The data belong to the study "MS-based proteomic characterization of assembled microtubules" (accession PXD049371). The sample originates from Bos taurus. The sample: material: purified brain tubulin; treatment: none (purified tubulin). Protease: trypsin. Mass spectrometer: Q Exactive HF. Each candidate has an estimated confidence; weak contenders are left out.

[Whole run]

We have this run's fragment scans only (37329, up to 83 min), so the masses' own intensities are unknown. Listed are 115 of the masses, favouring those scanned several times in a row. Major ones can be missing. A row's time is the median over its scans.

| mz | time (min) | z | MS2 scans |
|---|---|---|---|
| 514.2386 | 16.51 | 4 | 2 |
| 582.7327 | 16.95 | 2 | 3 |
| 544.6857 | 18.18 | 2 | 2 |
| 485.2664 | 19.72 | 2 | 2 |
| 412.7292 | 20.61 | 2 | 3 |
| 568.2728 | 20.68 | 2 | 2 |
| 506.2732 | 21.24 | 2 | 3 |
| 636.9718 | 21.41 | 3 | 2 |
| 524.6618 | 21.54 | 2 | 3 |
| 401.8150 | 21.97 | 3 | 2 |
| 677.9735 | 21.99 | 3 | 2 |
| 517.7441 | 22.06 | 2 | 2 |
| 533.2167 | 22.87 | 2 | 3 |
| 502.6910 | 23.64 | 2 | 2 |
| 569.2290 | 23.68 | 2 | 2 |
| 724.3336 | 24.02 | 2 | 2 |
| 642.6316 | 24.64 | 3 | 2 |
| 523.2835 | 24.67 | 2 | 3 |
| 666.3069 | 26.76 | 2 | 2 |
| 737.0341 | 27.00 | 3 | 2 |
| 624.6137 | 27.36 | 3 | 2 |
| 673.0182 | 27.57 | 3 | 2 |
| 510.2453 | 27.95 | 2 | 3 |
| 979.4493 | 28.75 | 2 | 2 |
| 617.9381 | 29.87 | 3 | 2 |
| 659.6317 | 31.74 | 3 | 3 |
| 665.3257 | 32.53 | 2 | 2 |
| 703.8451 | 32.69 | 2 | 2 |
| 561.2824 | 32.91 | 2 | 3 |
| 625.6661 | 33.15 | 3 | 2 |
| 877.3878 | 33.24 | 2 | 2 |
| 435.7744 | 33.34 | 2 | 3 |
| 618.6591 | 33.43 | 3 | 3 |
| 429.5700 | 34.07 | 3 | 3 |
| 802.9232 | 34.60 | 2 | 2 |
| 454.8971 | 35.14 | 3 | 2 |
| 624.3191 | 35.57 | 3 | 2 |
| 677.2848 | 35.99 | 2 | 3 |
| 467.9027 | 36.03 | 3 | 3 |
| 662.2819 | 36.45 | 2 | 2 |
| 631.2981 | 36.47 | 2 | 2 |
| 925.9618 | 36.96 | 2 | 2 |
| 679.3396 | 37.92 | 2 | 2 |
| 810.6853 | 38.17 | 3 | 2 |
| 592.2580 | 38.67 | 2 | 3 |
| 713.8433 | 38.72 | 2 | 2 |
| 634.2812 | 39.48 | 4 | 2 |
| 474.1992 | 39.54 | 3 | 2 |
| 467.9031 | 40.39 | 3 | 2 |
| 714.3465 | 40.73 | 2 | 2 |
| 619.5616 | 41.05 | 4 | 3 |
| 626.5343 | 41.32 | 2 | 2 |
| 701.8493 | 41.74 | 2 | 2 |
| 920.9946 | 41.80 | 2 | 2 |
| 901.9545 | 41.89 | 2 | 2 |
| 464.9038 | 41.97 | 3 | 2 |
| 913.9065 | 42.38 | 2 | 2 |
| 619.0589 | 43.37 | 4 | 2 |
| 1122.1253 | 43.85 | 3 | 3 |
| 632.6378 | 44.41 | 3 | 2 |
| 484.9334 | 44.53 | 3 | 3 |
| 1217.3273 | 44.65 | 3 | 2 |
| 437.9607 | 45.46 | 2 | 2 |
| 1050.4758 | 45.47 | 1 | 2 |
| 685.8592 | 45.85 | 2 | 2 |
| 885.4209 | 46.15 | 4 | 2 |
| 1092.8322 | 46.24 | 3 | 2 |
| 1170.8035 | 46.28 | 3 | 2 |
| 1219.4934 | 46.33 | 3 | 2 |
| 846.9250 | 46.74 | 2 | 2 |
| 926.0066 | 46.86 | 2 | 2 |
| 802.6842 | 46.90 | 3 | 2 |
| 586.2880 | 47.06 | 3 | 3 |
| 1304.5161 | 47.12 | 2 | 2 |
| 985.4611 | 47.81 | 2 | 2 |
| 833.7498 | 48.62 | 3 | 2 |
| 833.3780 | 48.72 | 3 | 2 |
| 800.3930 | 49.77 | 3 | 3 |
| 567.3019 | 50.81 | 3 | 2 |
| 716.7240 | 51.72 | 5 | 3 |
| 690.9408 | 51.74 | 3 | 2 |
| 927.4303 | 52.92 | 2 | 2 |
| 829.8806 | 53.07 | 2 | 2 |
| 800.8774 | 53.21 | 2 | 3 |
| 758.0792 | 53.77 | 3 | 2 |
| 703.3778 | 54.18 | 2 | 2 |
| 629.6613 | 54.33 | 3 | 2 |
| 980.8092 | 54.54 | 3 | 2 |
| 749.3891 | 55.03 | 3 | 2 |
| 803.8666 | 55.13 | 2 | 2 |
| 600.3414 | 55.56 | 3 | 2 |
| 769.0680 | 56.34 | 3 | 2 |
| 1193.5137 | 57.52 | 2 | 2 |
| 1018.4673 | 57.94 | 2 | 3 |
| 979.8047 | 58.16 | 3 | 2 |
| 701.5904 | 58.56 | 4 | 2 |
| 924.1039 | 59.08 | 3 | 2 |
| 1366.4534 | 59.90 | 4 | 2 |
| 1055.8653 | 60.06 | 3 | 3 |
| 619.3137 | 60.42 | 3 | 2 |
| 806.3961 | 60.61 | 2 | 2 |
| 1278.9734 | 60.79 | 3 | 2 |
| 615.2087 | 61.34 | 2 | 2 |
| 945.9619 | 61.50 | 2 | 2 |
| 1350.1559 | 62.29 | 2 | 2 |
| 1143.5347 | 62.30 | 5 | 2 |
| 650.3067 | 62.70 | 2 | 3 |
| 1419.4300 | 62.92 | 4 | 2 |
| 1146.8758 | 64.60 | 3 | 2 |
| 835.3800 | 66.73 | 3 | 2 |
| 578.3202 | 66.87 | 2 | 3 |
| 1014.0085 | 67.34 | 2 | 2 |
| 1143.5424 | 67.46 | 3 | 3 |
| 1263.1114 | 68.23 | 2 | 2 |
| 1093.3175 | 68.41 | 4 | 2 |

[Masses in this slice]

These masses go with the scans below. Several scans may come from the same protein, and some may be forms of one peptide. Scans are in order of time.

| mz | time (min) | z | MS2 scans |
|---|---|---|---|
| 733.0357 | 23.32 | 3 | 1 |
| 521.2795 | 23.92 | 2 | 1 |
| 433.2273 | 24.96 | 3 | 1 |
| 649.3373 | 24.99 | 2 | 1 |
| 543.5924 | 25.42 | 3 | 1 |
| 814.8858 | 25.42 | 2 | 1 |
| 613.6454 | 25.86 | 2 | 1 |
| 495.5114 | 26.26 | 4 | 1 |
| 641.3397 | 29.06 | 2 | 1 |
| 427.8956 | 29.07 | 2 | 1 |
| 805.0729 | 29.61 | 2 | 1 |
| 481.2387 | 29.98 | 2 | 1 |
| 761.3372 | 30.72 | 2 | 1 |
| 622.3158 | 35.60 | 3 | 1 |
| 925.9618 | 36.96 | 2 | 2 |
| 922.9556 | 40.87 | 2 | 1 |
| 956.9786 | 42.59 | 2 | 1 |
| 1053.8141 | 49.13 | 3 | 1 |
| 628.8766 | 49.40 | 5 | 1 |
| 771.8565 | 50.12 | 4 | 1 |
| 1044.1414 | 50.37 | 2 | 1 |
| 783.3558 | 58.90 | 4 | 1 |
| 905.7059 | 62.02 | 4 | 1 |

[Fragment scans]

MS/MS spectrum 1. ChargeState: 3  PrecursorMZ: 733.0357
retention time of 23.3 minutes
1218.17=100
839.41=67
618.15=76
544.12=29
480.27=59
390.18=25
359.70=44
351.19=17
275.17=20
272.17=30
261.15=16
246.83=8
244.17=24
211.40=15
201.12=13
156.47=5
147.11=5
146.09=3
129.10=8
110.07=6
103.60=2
Top hit: no peptide assigned

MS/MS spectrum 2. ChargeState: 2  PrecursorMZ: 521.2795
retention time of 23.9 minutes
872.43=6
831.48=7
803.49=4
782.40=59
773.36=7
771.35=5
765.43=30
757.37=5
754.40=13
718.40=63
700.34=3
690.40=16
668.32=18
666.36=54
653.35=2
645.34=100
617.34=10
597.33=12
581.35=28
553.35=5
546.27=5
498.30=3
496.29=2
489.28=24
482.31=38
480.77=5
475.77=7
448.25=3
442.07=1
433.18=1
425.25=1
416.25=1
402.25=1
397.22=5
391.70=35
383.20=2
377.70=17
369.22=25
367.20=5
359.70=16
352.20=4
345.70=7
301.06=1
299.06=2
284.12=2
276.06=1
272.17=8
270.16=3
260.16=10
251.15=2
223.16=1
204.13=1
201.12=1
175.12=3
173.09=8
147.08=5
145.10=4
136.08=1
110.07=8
Top hit: M[+15.9949]REIVHLQ
Est. probability: 50%
Alternative assignments: M[+15.9949]REIVHIQ (50%)
The I/L forms fit the peaks equally well.
Source protein: Tubulin beta-2B chain (TUBB2B, Q6B856) (or a close relative)
Marked peaks, taking the likeliest candidate:
147.08 → y_1
260.16 → y_2
397.22 → y_3
496.29 → y_4
433.18 → b_3
546.27 → b_4
645.34 → b_5
782.40 → b_6
391.70 → b_6 2+
448.25 → b_7 2+
718.40 → b_6-CH4SO
831.48 → b_7-CH4SO
617.34 → a_5
754.40 → a_6
489.28 → p-CH4SO 2+
498.30 → REIV internal
110.07 → imm(H)

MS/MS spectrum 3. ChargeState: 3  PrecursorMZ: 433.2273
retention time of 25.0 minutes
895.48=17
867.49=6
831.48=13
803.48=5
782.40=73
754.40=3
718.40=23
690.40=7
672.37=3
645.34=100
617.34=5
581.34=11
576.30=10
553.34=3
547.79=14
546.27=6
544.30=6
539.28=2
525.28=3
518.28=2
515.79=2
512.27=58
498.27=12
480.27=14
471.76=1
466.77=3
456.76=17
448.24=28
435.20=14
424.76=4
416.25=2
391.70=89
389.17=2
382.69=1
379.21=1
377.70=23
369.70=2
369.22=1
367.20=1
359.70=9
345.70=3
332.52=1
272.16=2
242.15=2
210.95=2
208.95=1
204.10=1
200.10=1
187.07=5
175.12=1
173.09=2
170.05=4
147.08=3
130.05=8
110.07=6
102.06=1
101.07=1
Top hit: M[+15.9949]REIVHLQAGQ
Est. probability: 50%
Alternative assignments: M[+15.9949]REIVHIQAGQ (50%)
The I/L forms fit the peaks equally well.
Source protein: Tubulin beta-2B chain (TUBB2B, Q6B856) (or a close relative)
Marked peaks, taking the likeliest candidate:
147.08 → y_1
204.10 → y_2
546.27 → b_4
645.34 → b_5
782.40 → b_6
391.70 → b_6 2+
895.48 → b_7
448.24 → b_7 2+
512.27 → b_8 2+
547.79 → b_9 2+
576.30 → b_10 2+
130.05 → y_1-NH3
187.07 → y_2-NH3
581.34 → b_5-CH4SO
718.40 → b_6-CH4SO
382.69 → b_6-H2O 2+
831.48 → b_7-CH4SO
539.28 → b_9-NH3 2+
518.28 → a_4
617.34 → a_5
754.40 → a_6
200.10 → QA internal
242.15 → LQ internal
379.21 → HLQ internal
101.07 → imm(Q)
102.06 → imm(E)
110.07 → imm(H)

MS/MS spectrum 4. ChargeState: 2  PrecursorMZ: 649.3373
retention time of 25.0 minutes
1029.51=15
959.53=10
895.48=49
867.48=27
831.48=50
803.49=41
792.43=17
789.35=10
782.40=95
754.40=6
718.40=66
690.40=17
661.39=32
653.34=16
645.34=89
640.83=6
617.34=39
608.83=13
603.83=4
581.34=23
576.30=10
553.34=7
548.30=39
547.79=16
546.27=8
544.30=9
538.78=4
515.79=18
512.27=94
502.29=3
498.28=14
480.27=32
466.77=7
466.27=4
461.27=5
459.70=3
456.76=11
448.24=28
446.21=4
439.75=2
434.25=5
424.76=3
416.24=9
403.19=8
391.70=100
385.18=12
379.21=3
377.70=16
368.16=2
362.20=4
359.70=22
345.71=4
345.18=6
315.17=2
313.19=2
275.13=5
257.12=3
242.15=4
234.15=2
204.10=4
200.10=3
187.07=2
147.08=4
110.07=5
Top hit: M[+15.9949]REIVHLQAGQ
Est. probability: 50%
Alternative assignments: M[+15.9949]REIVHIQAGQ (50%)
The I/L forms fit the peaks equally well.
Source protein: Tubulin beta-2B chain (TUBB2B, Q6B856) (or a close relative)
Marked peaks, taking the likeliest candidate:
147.08 → y_1
204.10 → y_2
275.13 → y_3
403.19 → y_4
653.34 → y_6
546.27 → b_4
645.34 → b_5
782.40 → b_6
391.70 → b_6 2+
895.48 → b_7
448.24 → b_7 2+
512.27 → b_8 2+
547.79 → b_9 2+
576.30 → b_10 2+
187.07 → y_2-NH3
257.12 → y_3-H2O
385.18 → y_4-H2O
581.34 → b_5-CH4SO
718.40 → b_6-CH4SO
831.48 → b_7-CH4SO
538.78 → b_9-H2O 2+
617.34 → a_5
754.40 → a_6
867.48 → a_7
640.83 → p-NH3 2+
200.10 → QA internal
242.15 → LQ internal
313.19 → LQA internal
379.21 → HLQ internal
110.07 → imm(H)

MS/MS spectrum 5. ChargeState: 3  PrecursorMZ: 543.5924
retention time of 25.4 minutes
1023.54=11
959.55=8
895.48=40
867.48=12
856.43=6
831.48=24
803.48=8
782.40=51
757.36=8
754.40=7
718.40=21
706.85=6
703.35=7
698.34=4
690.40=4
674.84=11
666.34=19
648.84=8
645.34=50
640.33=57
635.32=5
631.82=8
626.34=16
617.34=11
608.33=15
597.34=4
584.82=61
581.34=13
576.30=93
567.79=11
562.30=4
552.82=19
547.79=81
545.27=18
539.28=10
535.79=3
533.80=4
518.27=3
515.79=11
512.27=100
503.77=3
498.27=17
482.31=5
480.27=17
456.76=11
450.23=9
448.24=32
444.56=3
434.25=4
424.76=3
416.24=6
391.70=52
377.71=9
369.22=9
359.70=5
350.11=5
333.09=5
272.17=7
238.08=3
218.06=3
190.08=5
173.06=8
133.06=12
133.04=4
Top hit: M[+15.9949]REIVHLQAGQC[+57.0215]GN
Est. probability: 50%
Alternative assignments: M[+15.9949]REIVHIQAGQC[+57.0215]GN (50%)
The I/L forms fit the peaks equally well.
Source protein: Tubulin beta-2B chain (TUBB2B, Q6B856) (or a close relative)
Marked peaks, taking the likeliest candidate:
133.06 → y_1
190.08 → y_2
350.11 → y_3
645.34 → b_5
782.40 → b_6
391.70 → b_6 2+
895.48 → b_7
448.24 → b_7 2+
1023.54 → b_8
512.27 → b_8 2+
547.79 → b_9 2+
576.30 → b_10 2+
640.33 → b_11 2+
173.06 → y_2-NH3
333.09 → y_3-NH3
581.34 → b_5-CH4SO
718.40 → b_6-CH4SO
831.48 → b_7-CH4SO
959.55 → b_8-CH4SO
539.28 → b_9-NH3 2+
567.79 → b_10-NH3 2+
631.82 → b_11-NH3 2+
617.34 → a_5
754.40 → a_6
867.48 → a_7
218.06 → C[+57.0215]G internal
133.04 → imm(C(cam))

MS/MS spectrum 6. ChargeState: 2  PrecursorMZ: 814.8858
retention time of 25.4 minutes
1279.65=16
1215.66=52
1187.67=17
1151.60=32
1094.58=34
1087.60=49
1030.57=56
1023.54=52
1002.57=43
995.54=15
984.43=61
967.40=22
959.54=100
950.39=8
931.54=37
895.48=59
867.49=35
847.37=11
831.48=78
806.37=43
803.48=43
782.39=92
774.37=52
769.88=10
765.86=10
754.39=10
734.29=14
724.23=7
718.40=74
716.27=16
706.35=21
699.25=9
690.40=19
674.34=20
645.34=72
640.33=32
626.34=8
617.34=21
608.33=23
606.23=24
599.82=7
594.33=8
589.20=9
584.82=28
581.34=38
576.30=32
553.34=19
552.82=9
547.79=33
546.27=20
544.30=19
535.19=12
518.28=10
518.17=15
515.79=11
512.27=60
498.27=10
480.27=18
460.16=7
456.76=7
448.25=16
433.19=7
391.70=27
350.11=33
Top hit: M[+15.9949]REIVHLQAGQC[+57.0215]GN
Est. probability: 50%
Alternative assignments: M[+15.9949]REIVHIQAGQC[+57.0215]GN (50%)
The I/L forms fit the peaks equally well.
Source protein: Tubulin beta-2B chain (TUBB2B, Q6B856) (or a close relative)
Marked peaks, taking the likeliest candidate:
350.11 → y_3
535.19 → y_5
606.23 → y_6
734.29 → y_7
847.37 → y_8
984.43 → y_9
433.19 → b_3
546.27 → b_4
645.34 → b_5
782.39 → b_6
895.48 → b_7
448.25 → b_7 2+
1023.54 → b_8
512.27 → b_8 2+
1094.58 → b_9
547.79 → b_9 2+
1151.60 → b_10
576.30 → b_10 2+
1279.65 → b_11
640.33 → b_11 2+
460.16 → y_4-H2O
518.17 → y_5-NH3
589.20 → y_6-NH3
967.40 → y_9-NH3
581.34 → b_5-CH4SO
718.40 → b_6-CH4SO
831.48 → b_7-CH4SO
959.54 → b_8-CH4SO
1030.57 → b_9-CH4SO
1087.60 → b_10-CH4SO
1215.66 → b_11-CH4SO
518.28 → a_4
617.34 → a_5
867.49 → a_7
995.54 → a_8
806.37 → p-NH3 2+

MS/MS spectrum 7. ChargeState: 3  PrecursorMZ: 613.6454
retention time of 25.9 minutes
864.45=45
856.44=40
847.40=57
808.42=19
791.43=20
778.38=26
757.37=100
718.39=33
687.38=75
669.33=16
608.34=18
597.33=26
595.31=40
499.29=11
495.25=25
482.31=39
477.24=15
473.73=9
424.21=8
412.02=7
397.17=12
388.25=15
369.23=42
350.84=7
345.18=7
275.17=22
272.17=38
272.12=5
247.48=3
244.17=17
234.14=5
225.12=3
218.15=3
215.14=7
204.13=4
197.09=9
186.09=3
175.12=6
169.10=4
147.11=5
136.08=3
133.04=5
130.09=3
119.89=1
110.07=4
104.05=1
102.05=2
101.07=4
Top hit: EIVH[+15.9949]LQAGQC[+57.0215]GNQIGAK
Est. probability: 35%
Alternative assignments: EIVH[+15.9949]IQAGQC[+57.0215]GNQIGAK (35%)
The I/L forms fit the peaks equally well.
Source protein: Tubulin beta-2B chain (TUBB2B, Q6B856) (or a close relative), if the peptide is right
Marked peaks, taking the likeliest candidate:
147.11 → y_1
218.15 → y_2
275.17 → y_3
388.25 → y_4
687.38 → y_7
847.40 → y_8
424.21 → y_8 2+
495.25 → b_4
608.34 → b_5
864.45 → b_8
130.09 → y_1-NH3
499.29 → y_5-NH3
225.12 → b_2-H2O
477.24 → b_4-H2O
718.39 → b_6-H2O
102.05 → a_1
215.14 → a_2
186.09 → GQ internal
101.07 → imm(Q)
110.07 → imm(H)
133.04 → imm(C(cam))

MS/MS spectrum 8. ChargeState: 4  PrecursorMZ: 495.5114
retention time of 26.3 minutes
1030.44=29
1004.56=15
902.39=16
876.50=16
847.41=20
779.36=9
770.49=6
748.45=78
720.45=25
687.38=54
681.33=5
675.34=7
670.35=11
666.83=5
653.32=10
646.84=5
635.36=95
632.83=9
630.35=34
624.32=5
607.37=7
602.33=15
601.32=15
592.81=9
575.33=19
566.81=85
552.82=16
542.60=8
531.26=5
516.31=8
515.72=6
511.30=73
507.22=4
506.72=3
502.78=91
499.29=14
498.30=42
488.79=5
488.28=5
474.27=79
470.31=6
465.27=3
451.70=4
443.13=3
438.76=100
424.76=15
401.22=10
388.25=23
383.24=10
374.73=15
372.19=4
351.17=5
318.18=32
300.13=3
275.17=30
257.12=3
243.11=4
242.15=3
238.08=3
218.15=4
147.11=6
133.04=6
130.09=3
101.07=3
Top hit: REIVHLQAGQC[+57.0215]GNQIGAK
Est. probability: 50%
Alternative assignments: REIVHIQAGQC[+57.0215]GNQIGAK (50%)
The I/L forms fit the peaks equally well.
Source protein: Tubulin beta-2B chain (TUBB2B, Q6B856) (or a close relative)
Marked peaks, taking the likeliest candidate:
147.11 → y_1
218.15 → y_2
275.17 → y_3
388.25 → y_4
516.31 → y_5
630.35 → y_6
687.38 → y_7
847.41 → y_8
498.30 → b_4
635.36 → b_5
318.18 → b_5 2+
748.45 → b_6
374.73 → b_6 2+
876.50 → b_7
438.76 → b_7 2+
474.27 → b_8 2+
1004.56 → b_9
502.78 → b_9 2+
566.81 → b_10 2+
646.84 → b_11 2+
675.34 → b_12 2+
531.26 → b_14 3+
130.09 → y_1-NH3
499.29 → y_5-NH3
670.35 → y_7-NH3
465.27 → b_8-H2O 2+
666.83 → b_12-NH3 2+
470.31 → a_4
607.37 → a_5
720.45 → a_6
242.15 → LQ internal
243.11 → NQ internal
257.12 → QAG internal
300.13 → GNQ internal
101.07 → imm(Q)
133.04 → imm(C(cam))

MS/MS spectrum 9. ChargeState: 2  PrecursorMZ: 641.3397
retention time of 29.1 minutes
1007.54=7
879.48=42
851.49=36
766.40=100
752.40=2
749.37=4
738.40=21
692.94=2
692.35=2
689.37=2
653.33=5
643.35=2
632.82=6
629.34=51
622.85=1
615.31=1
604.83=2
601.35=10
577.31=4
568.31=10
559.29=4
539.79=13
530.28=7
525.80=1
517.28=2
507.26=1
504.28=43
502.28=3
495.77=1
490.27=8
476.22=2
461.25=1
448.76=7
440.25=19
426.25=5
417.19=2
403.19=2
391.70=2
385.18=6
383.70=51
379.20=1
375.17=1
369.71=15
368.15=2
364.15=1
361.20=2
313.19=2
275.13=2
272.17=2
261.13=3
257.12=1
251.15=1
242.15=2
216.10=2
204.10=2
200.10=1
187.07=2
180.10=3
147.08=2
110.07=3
Top hit: MREIVHLQAGQ
Est. probability: 50%
Alternative assignments: MREIVHIQAGQ (50%)
The I/L forms fit the peaks equally well.
Source protein: Tubulin beta-2B chain (TUBB2B, Q6B856) (or a close relative)
Marked peaks, taking the likeliest candidate:
147.08 → y_1
204.10 → y_2
275.13 → y_3
403.19 → y_4
653.33 → y_6
752.40 → y_7
417.19 → b_3
530.28 → b_4
629.34 → b_5
766.40 → b_6
383.70 → b_6 2+
879.48 → b_7
440.25 → b_7 2+
1007.54 → b_8
504.28 → b_8 2+
539.79 → b_9 2+
568.31 → b_10 2+
187.07 → y_2-NH3
257.12 → y_3-H2O
385.18 → y_4-H2O
749.37 → b_6-NH3
495.77 → b_8-NH3 2+
502.28 → a_4
601.35 → a_5
738.40 → a_6
851.49 → a_7
632.82 → p-NH3 2+
200.10 → QA internal
242.15 → LQ internal
251.15 → HL internal
313.19 → LQA internal
110.07 → imm(H)

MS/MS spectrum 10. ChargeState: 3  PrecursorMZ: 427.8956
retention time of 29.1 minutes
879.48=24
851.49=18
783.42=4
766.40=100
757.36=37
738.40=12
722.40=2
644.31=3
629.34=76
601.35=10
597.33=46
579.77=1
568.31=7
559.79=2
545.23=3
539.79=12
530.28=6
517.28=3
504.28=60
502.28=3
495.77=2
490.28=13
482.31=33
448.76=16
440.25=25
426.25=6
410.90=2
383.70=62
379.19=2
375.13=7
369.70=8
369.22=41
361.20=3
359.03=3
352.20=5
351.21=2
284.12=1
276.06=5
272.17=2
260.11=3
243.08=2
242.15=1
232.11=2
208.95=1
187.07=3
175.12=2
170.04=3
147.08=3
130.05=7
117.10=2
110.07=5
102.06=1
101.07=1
Top hit: MREIVHLQAGQ
Est. probability: 50%
Alternative assignments: MREIVHIQAGQ (50%)
The I/L forms fit the peaks equally well.
Source protein: Tubulin beta-2B chain (TUBB2B, Q6B856) (or a close relative)
Marked peaks, taking the likeliest candidate:
147.08 → y_1
530.28 → b_4
629.34 → b_5
766.40 → b_6
383.70 → b_6 2+
879.48 → b_7
440.25 → b_7 2+
504.28 → b_8 2+
539.79 → b_9 2+
568.31 → b_10 2+
130.05 → y_1-NH3
187.07 → y_2-NH3
559.79 → b_10-NH3 2+
502.28 → a_4
601.35 → a_5
738.40 → a_6
851.49 → a_7
242.15 → LQ internal
101.07 → imm(Q)
102.06 → imm(E)
110.07 → imm(H)

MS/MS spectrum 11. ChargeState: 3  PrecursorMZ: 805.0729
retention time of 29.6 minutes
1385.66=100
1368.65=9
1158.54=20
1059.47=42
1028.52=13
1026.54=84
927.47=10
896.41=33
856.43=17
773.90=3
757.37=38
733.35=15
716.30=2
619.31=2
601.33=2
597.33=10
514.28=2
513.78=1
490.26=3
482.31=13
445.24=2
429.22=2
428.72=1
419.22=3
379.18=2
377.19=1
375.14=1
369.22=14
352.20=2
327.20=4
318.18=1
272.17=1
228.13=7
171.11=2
Top hit: C[+57.0215]FVEWIPNNVKVAVC[+57.0215]DIPPR
Est. probability: 90%
Alternative assignments: none found
Source protein: a variant or close relative of Tubulin beta-2B chain (TUBB2B, Q6B856)
Marked peaks:
272.17 → y_2
369.22 → y_3
482.31 → y_4
597.33 → y_5
757.37 → y_6
379.18 → y_6 2+
856.43 → y_7
428.72 → y_7 2+
927.47 → y_8
1026.54 → y_9
513.78 → y_9 2+
352.20 → y_3-NH3
171.11 → VA internal
375.14 → VC[+57.0215]D internal

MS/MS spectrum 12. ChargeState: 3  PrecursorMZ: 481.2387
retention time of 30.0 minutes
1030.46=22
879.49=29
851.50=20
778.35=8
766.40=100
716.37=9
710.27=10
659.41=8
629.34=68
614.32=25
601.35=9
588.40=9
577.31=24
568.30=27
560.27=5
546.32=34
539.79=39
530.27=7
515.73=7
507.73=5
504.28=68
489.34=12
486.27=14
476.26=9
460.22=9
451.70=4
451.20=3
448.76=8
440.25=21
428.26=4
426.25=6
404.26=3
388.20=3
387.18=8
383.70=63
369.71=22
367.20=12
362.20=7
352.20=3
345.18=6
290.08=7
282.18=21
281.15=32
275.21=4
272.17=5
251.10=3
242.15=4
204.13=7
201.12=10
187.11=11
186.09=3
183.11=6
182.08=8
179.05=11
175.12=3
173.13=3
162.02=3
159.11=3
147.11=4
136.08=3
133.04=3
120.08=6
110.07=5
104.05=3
Top hit: MREIVHLQAGQC[+57.0215]
Est. probability: 50%
Alternative assignments: MREIVHIQAGQC[+57.0215] (50%)
The I/L forms fit the peaks equally well.
Source protein: Tubulin beta-2B chain (TUBB2B, Q6B856) (or a close relative)
Marked peaks, taking the likeliest candidate:
179.05 → y_1
530.27 → b_4
629.34 → b_5
766.40 → b_6
383.70 → b_6 2+
879.49 → b_7
440.25 → b_7 2+
504.28 → b_8 2+
539.79 → b_9 2+
568.30 → b_10 2+
290.08 → y_2-NH3
601.35 → a_5
186.09 → GQ internal
242.15 → LQ internal
104.05 → imm(M)
110.07 → imm(H)
133.04 → imm(C(cam))

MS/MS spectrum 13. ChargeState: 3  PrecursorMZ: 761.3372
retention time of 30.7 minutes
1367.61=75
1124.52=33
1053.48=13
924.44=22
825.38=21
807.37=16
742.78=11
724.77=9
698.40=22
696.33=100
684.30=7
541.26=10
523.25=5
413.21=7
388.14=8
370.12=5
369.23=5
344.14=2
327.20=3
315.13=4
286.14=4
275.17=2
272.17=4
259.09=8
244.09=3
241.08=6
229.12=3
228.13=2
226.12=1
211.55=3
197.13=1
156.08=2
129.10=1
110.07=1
Top hit: ADVEEEEIGGEAEVEPADKEH
Est. probability: 90%
Alternative assignments: none found
Source protein: Tubulin beta chain (TUBB1, A0A3Q1M442)
Marked peaks:
156.08 → y_1
413.21 → y_3
696.33 → y_6
825.38 → y_7
924.44 → y_8
1053.48 → y_9
1124.52 → y_10
1367.61 → y_13
684.30 → y_13 2+
286.14 → b_3
807.37 → y_7-H2O
228.13 → IGG internal
229.12 → VE internal
241.08 → EE-H2O internal
244.09 → GGE internal
259.09 → EE internal
315.13 → GGEA internal
370.12 → EEE-H2O internal
388.14 → EEE internal
541.26 → PADKE internal
110.07 → imm(H)

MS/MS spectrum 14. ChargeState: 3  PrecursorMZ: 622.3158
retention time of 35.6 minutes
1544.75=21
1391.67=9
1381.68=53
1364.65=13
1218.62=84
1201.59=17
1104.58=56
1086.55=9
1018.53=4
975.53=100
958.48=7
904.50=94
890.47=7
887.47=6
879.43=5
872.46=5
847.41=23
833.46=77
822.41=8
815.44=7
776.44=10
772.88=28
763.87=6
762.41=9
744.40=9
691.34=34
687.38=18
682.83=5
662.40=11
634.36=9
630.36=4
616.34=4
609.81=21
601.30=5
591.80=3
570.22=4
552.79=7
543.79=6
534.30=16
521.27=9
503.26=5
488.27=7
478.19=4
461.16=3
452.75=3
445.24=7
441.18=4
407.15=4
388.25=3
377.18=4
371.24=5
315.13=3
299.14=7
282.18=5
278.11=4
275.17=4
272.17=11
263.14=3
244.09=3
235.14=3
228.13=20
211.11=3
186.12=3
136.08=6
Top hit: [+42.0106]-EIVHLQAGQC[+57.0215]GNQIGAK
Est. probability: 40%
Alternative assignments: [+42.0106]-EIVHIQAGQC[+57.0215]GNQIGAK (40%)
The I/L forms fit the peaks equally well.
Source protein: Tubulin beta-2B chain (TUBB2B, Q6B856) (or a close relative)
Marked peaks, taking the likeliest candidate:
275.17 → y_3
388.25 → y_4
630.36 → y_6
687.38 → y_7
847.41 → y_8
521.27 → b_4
634.36 → b_5
762.41 → b_6
890.47 → b_8
1018.53 → b_9
503.26 → b_4-H2O
616.34 → b_5-H2O
744.40 → b_6-H2O
815.44 → b_7-H2O
872.46 → b_8-H2O

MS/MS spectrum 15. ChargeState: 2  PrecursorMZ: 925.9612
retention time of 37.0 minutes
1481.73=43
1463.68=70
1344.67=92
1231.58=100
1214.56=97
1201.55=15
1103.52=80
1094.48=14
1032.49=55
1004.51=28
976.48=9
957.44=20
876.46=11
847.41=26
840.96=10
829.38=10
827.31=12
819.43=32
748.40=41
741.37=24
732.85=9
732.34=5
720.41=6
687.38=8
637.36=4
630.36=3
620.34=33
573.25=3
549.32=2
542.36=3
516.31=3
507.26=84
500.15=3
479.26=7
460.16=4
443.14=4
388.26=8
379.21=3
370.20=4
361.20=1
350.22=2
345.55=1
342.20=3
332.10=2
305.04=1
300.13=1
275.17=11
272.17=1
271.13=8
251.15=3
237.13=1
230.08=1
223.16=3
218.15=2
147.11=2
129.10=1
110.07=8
Top hit: [+27.9949]-EIVHLQAGQC[+57.0215]GNQIGAK
Est. probability: 45%
Alternative assignments: [+27.9949]-EIVHIQAGQC[+57.0215]GNQIGAK (45%)
The I/L forms fit the peaks equally well.
Source protein: Tubulin beta-2B chain (TUBB2B, Q6B856) (or a close relative)
Marked peaks, taking the likeliest candidate:
147.11 → y_1
218.15 → y_2
275.17 → y_3
388.26 → y_4
516.31 → y_5
630.36 → y_6
687.38 → y_7
847.41 → y_8
1032.49 → y_10
1103.52 → y_11
1231.58 → y_12
1344.67 → y_13
1481.73 → y_14
741.37 → y_14 2+
271.13 → b_2
370.20 → b_3
507.26 → b_4
620.34 → b_5
748.40 → b_6
819.43 → b_7
876.46 → b_8
1004.51 → b_9
1463.68 → b_13
732.34 → b_13 2+
129.10 → y_1-H2O
1214.56 → y_12-NH3
732.85 → y_14-NH3 2+
342.20 → a_3
479.26 → a_4
223.16 → HL-CO internal
237.13 → VH internal
251.15 → HL internal
300.13 → GNQ internal
332.10 → C[+57.0215]GN internal
350.22 → IVH internal
379.21 → HLQ internal
460.16 → QC[+57.0215]GN internal
110.07 → imm(H)

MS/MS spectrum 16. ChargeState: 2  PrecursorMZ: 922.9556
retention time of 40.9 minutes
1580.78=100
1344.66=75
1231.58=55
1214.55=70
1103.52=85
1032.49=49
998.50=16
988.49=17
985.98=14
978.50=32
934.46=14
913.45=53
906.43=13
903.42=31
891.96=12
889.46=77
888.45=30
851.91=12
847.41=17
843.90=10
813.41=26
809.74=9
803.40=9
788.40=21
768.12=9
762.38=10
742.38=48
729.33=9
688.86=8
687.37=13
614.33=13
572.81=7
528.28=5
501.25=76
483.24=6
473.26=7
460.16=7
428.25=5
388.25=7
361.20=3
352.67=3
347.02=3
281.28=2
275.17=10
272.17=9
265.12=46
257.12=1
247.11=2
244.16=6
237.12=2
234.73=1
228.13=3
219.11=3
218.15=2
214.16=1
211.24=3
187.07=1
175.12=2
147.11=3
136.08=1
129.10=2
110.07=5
Top hit: EIVHLQAGQC[+57.0215]GNQIGAK plus a sodium ion in place of a proton (+21.982 Da), site not determined
Est. probability: 45%
Alternative assignments: EIVHIQAGQC[+57.0215]GNQIGAK and a sodium ion in place of a proton (+21.982 Da), position not fixed by the fragments (45%)
The I/L forms fit the peaks equally well.
Source protein: Tubulin beta-2B chain (TUBB2B, Q6B856) (or a close relative)
Marked peaks, taking the likeliest candidate:
147.11 → y_1
218.15 → y_2
275.17 → y_3
388.25 → y_4
687.37 → y_7
847.41 → y_8
1032.49 → y_10
1103.52 → y_11
1231.58 → y_12
1344.66 → y_13
1580.78 → y_15
265.12 → b_2
501.25 → b_4
614.33 → b_5
742.38 → b_6
813.41 → b_7
998.50 → b_9
729.33 → b_13 2+
129.10 → y_1-H2O
1214.55 → y_12-NH3
247.11 → b_2-H2O
483.24 → b_4-H2O
237.12 → a_2
257.12 → QAG internal
460.16 → QC[+57.0215]GN internal
110.07 → imm(H)

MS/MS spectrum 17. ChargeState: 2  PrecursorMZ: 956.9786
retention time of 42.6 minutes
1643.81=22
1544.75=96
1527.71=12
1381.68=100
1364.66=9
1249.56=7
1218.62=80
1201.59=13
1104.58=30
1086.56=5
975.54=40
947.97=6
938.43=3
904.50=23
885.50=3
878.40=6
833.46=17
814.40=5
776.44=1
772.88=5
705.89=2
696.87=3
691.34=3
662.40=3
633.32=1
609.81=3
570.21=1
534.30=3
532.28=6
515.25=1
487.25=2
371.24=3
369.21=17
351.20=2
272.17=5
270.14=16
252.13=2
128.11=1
Top hit: [+42.0106]-INVYYNEAAGNKYVPR
Est. probability: 80%
Alternative assignments: none found
Source protein: a variant or close relative of Tubulin beta-2B chain (TUBB2B, Q6B856), if the peptide is right
Marked peaks:
272.17 → y_2
371.24 → y_3
534.30 → y_4
662.40 → y_5
776.44 → y_6
833.46 → y_7
904.50 → y_8
975.54 → y_9
1104.58 → y_10
1218.62 → y_11
609.81 → y_11 2+
1381.68 → y_12
691.34 → y_12 2+
1544.75 → y_13
772.88 → y_13 2+
1643.81 → y_14
270.14 → b_2
369.21 → b_3
532.28 → b_4
938.43 → b_7
1201.59 → y_11-NH3
1364.66 → y_12-NH3
1527.71 → y_13-NH3
252.13 → b_2-H2O
351.20 → b_3-H2O
515.25 → b_4-NH3
128.11 → a_1
947.97 → p-H2O 2+

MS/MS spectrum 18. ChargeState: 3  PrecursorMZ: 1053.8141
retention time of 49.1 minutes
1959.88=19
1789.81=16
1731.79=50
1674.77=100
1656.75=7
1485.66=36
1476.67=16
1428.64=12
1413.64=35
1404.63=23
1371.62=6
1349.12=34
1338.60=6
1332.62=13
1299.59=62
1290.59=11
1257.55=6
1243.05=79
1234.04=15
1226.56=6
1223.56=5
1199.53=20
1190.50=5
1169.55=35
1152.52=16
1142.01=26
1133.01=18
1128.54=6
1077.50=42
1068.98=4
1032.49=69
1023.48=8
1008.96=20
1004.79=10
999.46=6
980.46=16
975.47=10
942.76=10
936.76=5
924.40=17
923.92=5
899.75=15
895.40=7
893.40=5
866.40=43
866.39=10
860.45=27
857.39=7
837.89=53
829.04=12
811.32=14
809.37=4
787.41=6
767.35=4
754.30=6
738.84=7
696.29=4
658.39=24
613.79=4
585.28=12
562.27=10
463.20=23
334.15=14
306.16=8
Top hit: FWEVISDEH[+57.0215]GIDPTGSYHGDSDLQLER
Est. probability: 70%
Alternative assignments: none found
Source protein: Tubulin beta-2B chain (TUBB2B, Q6B856), if the peptide is right
Marked peaks:
658.39 → y_5
860.45 → y_7
975.47 → y_8
1032.49 → y_9
1169.55 → y_10
585.28 → y_10 2+
1332.62 → y_11
1476.67 → y_13
738.84 → y_13 2+
1674.77 → y_15
837.89 → y_15 2+
1789.81 → y_16
895.40 → y_16 2+
980.46 → y_18 2+
1077.50 → y_19 2+
1142.01 → y_20 2+
1199.53 → y_21 2+
1243.05 → y_22 2+
1299.59 → y_23 2+
1349.12 → y_24 2+
899.75 → y_24 3+
1413.64 → y_25 2+
942.76 → y_25 3+
1004.79 → y_26 3+
334.15 → b_2
463.20 → b_3
562.27 → b_4
1257.55 → b_10
1485.66 → b_12
1428.64 → b_25 2+
1152.52 → y_10-NH3
1656.75 → y_15-H2O
1068.98 → y_19-NH3 2+
1133.01 → y_20-H2O 2+
1234.04 → y_22-H2O 2+
1290.59 → y_23-H2O 2+
1404.63 → y_25-H2O 2+
306.16 → a_2

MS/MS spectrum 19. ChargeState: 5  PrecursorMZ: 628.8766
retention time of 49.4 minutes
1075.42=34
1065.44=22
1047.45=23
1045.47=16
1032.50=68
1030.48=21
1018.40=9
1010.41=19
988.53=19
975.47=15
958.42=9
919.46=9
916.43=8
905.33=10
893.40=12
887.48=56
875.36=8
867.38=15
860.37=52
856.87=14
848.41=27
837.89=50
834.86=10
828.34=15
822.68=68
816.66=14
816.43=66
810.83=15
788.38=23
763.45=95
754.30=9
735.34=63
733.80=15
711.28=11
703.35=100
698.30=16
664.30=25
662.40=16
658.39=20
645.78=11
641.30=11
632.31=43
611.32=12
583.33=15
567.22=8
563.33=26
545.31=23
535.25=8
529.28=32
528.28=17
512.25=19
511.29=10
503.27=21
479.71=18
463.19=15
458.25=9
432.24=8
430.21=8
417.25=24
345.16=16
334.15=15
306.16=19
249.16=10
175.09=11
Top hit: FWEVISDEHGIDPTGSYHGDSDLQLER with a calcium ion in place of two protons (+37.947 Da); the site is not settled
Est. probability: 40%
Alternative assignments: none found
Source protein: Tubulin beta-2B chain (TUBB2B, Q6B856), if the peptide is right
Marked peaks:
417.25 → y_3
545.31 → y_4
658.39 → y_5
975.47 → y_8
1032.50 → y_9
837.89 → y_15 2+
822.68 → y_22 3+
860.37 → y_23 3+
893.40 → y_24 3+
334.15 → b_2
463.19 → b_3
733.80 → b_12 2+
828.34 → b_22 3+
528.28 → y_4-NH3
306.16 → a_2

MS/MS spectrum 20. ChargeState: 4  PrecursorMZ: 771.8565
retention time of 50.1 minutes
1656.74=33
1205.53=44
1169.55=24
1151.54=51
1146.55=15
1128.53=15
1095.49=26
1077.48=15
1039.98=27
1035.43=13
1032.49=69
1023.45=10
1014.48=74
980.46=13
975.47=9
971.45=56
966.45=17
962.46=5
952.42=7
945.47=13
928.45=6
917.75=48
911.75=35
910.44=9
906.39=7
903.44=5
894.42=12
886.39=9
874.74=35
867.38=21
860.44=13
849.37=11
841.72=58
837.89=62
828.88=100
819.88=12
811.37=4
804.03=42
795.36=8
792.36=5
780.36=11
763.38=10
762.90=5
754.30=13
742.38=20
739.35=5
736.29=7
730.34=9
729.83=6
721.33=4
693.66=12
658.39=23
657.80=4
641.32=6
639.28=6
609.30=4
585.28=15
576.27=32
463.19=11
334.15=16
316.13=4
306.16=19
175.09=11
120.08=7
Top hit: no reliable match

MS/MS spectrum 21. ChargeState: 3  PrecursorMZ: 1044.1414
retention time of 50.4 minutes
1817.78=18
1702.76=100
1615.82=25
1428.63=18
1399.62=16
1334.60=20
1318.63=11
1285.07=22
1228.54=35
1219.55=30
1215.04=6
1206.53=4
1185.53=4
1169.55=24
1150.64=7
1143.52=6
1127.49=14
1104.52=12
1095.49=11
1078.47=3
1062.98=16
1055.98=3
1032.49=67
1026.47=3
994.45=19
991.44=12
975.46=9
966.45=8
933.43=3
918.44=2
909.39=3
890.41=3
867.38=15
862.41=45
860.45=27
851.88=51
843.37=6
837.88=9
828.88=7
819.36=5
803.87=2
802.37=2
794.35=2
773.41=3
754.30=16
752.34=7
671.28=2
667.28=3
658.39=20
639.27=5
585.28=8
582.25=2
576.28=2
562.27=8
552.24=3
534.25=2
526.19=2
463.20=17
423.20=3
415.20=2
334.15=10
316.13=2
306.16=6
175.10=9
Top hit: FWEVISDEHGIDPTGS[+27.9949]YHGDSDLQLER
Est. probability: 55%
Alternative assignments: FWEVISDEHGIDPT[+27.9949]GSYHGDSDLQLER (30%)
The peaks do not settle the modification site.
Source protein: Tubulin beta-2B chain (TUBB2B, Q6B856)
Marked peaks, taking the likeliest candidate:
658.39 → y_5
773.41 → y_6
860.45 → y_7
975.46 → y_8
1032.49 → y_9
1169.55 → y_10
585.28 → y_10 2+
1702.76 → y_15
851.88 → y_15 2+
1817.78 → y_16
909.39 → y_16 2+
994.45 → y_18 2+
1062.98 → y_19 2+
1127.49 → y_20 2+
1228.54 → y_22 2+
1285.07 → y_23 2+
1334.60 → y_24 2+
334.15 → b_2
463.20 → b_3
562.27 → b_4
1143.52 → b_9
1428.63 → b_12
1078.47 → b_19 2+
576.28 → y_10-H2O 2+
794.35 → y_14-H2O 2+
843.37 → y_15-NH3 2+
306.16 → a_2
316.13 → WE internal
415.20 → WEV internal
423.20 → HGID internal
671.28 → PTGS[+27.9949]YH internal

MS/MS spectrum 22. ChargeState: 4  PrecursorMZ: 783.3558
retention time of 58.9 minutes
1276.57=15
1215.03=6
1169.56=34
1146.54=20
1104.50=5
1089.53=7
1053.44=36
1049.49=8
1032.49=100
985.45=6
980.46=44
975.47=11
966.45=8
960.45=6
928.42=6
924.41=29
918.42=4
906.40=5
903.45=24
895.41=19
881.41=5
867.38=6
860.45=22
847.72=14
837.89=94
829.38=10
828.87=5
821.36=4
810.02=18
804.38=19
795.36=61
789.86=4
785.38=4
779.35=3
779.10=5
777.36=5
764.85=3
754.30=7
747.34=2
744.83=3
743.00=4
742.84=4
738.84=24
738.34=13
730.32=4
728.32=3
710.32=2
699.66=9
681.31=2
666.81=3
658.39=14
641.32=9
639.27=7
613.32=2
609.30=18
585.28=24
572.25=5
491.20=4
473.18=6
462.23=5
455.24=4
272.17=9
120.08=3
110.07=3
Top hit: [+27.9949]-FWEVISDEHGIDPTGSYHGDSDLQLER
Est. probability: 60%
Alternative assignments: none found
Source protein: Tubulin beta-2B chain (TUBB2B, Q6B856), if the peptide is right
Marked peaks:
658.39 → y_5
860.45 → y_7
975.47 → y_8
1032.49 → y_9
1169.56 → y_10
585.28 → y_10 2+
666.81 → y_11 2+
710.32 → y_12 2+
738.84 → y_13 2+
837.89 → y_15 2+
895.41 → y_16 2+
980.46 → y_18 2+
699.66 → y_19 3+
810.02 → y_22 3+
847.72 → y_23 3+
491.20 → b_3
777.36 → b_13 2+
730.32 → y_13-NH3 2+
828.87 → y_15-H2O 2+
829.38 → y_15-NH3 2+
1104.50 → y_20-H2O 2+
473.18 → b_3-H2O
572.25 → b_4-H2O
779.10 → p-NH3 4+
110.07 → imm(H)
120.08 → imm(F)
779.35 → p-NH3 4+ isotope

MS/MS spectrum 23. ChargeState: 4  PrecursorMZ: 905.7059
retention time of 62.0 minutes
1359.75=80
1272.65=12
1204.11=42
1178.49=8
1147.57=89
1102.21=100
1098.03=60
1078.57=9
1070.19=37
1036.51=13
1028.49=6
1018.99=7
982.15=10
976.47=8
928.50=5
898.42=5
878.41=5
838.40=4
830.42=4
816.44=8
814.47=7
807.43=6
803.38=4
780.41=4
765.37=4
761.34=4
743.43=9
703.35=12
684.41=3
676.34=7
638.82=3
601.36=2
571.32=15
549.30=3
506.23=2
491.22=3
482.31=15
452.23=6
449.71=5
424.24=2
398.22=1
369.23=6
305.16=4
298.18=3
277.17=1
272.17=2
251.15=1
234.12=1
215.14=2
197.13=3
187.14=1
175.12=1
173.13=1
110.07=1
Top hit: LTTPTYGDLNHLVSATM[+15.9949]SGVTTCLRTAVCDIPPR
Est. probability: 90%
Alternative assignments: none found
Source protein: a variant or close relative of Tubulin beta-2B chain (TUBB2B, Q6B856)
Marked peaks:
175.12 → y_1
272.17 → y_2
369.23 → y_3
482.31 → y_4
1018.99 → y_19 2+
703.35 → y_20 3+
1098.03 → y_21 2+
1147.57 → y_22 2+
765.37 → y_22 3+
1204.11 → y_23 2+
1272.65 → y_24 2+
1102.21 → y_31 3+
215.14 → b_2
197.13 → b_2-H2O
298.18 → b_3-H2O
187.14 → a_2
251.15 → HL internal
110.07 → imm(H)

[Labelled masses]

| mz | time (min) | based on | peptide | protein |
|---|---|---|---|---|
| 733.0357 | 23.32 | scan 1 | unassigned | - |
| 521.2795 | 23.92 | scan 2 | M[+15.9949]REIVHLQ (I or L uncertain) | TUBB2B (or a close relative) |
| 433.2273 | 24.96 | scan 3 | M[+15.9949]REIVHLQAGQ (I or L uncertain) | TUBB2B (or a close relative) |
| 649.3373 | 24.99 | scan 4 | M[+15.9949]REIVHLQAGQ (I or L uncertain) | TUBB2B (or a close relative) |
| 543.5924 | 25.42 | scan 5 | M[+15.9949]REIVHLQAGQC[+57.0215]GN (I or L uncertain) | TUBB2B (or a close relative) |
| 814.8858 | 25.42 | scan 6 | M[+15.9949]REIVHLQAGQC[+57.0215]GN (I or L uncertain) | TUBB2B (or a close relative) |
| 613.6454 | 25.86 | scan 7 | EIVH[+15.9949]LQAGQC[+57.0215]GNQIGAK (only a guess) | TUBB2B (or a close relative), if the peptide is right |
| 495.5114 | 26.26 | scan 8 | REIVHLQAGQC[+57.0215]GNQIGAK (I or L uncertain) | TUBB2B (or a close relative) |
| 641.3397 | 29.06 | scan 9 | MREIVHLQAGQ (I or L uncertain) | TUBB2B (or a close relative) |
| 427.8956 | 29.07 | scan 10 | MREIVHLQAGQ (I or L uncertain) | TUBB2B (or a close relative) |
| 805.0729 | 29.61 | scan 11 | C[+57.0215]FVEWIPNNVKVAVC[+57.0215]DIPPR | a variant or close relative of TUBB2B |
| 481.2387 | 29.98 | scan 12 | MREIVHLQAGQC[+57.0215] (I or L uncertain) | TUBB2B (or a close relative) |
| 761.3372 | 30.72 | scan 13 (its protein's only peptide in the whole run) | ADVEEEEIGGEAEVEPADKEH | TUBB1 (rests on one peptide) |
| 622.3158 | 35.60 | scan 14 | [+42.0106]-EIVHLQAGQC[+57.0215]GNQIGAK (I or L uncertain) | TUBB2B (or a close relative) |
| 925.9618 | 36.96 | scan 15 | [+27.9949]-EIVHLQAGQC[+57.0215]GNQIGAK (I or L uncertain) | TUBB2B (or a close relative) |
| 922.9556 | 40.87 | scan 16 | EIVHLQAGQC[+57.0215]GNQIGAK plus a sodium ion in place of a proton (+21.982 Da), site not determined (I or L uncertain) | TUBB2B (or a close relative) |
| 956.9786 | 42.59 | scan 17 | [+42.0106]-INVYYNEAAGNKYVPR (uncertain) | a variant or close relative of TUBB2B, if the peptide is right |
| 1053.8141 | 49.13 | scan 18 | FWEVISDEH[+57.0215]GIDPTGSYHGDSDLQLER (uncertain) | TUBB2B, if the peptide is right |
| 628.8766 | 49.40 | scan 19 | FWEVISDEHGIDPTGSYHGDSDLQLER with a calcium ion in place of two protons (+37.947 Da); the site is not settled (only a guess) | TUBB2B, if the peptide is right |
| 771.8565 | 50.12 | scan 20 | unassigned | - |
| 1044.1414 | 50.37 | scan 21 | FWEVISDEHGIDPTGS[+27.9949]YHGDSDLQLER (site uncertain) | TUBB2B |
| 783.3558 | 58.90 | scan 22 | [+27.9949]-FWEVISDEHGIDPTGSYHGDSDLQLER (uncertain) | TUBB2B, if the peptide is right |
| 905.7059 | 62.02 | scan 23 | LTTPTYGDLNHLVSATM[+15.9949]SGVTTCLRTAVCDIPPR | a variant or close relative of TUBB2B |

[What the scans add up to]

- Scans 2, 3, 4, 5, 6, 8, 9, 10, 11, 12, 14, 15, 16, 21 and 23: 9 peptides of Tubulin beta-2B chain (TUBB2B, Q6B856) or of its close relatives. Scans 7, 17, 18, 19 and 22 may belong here too.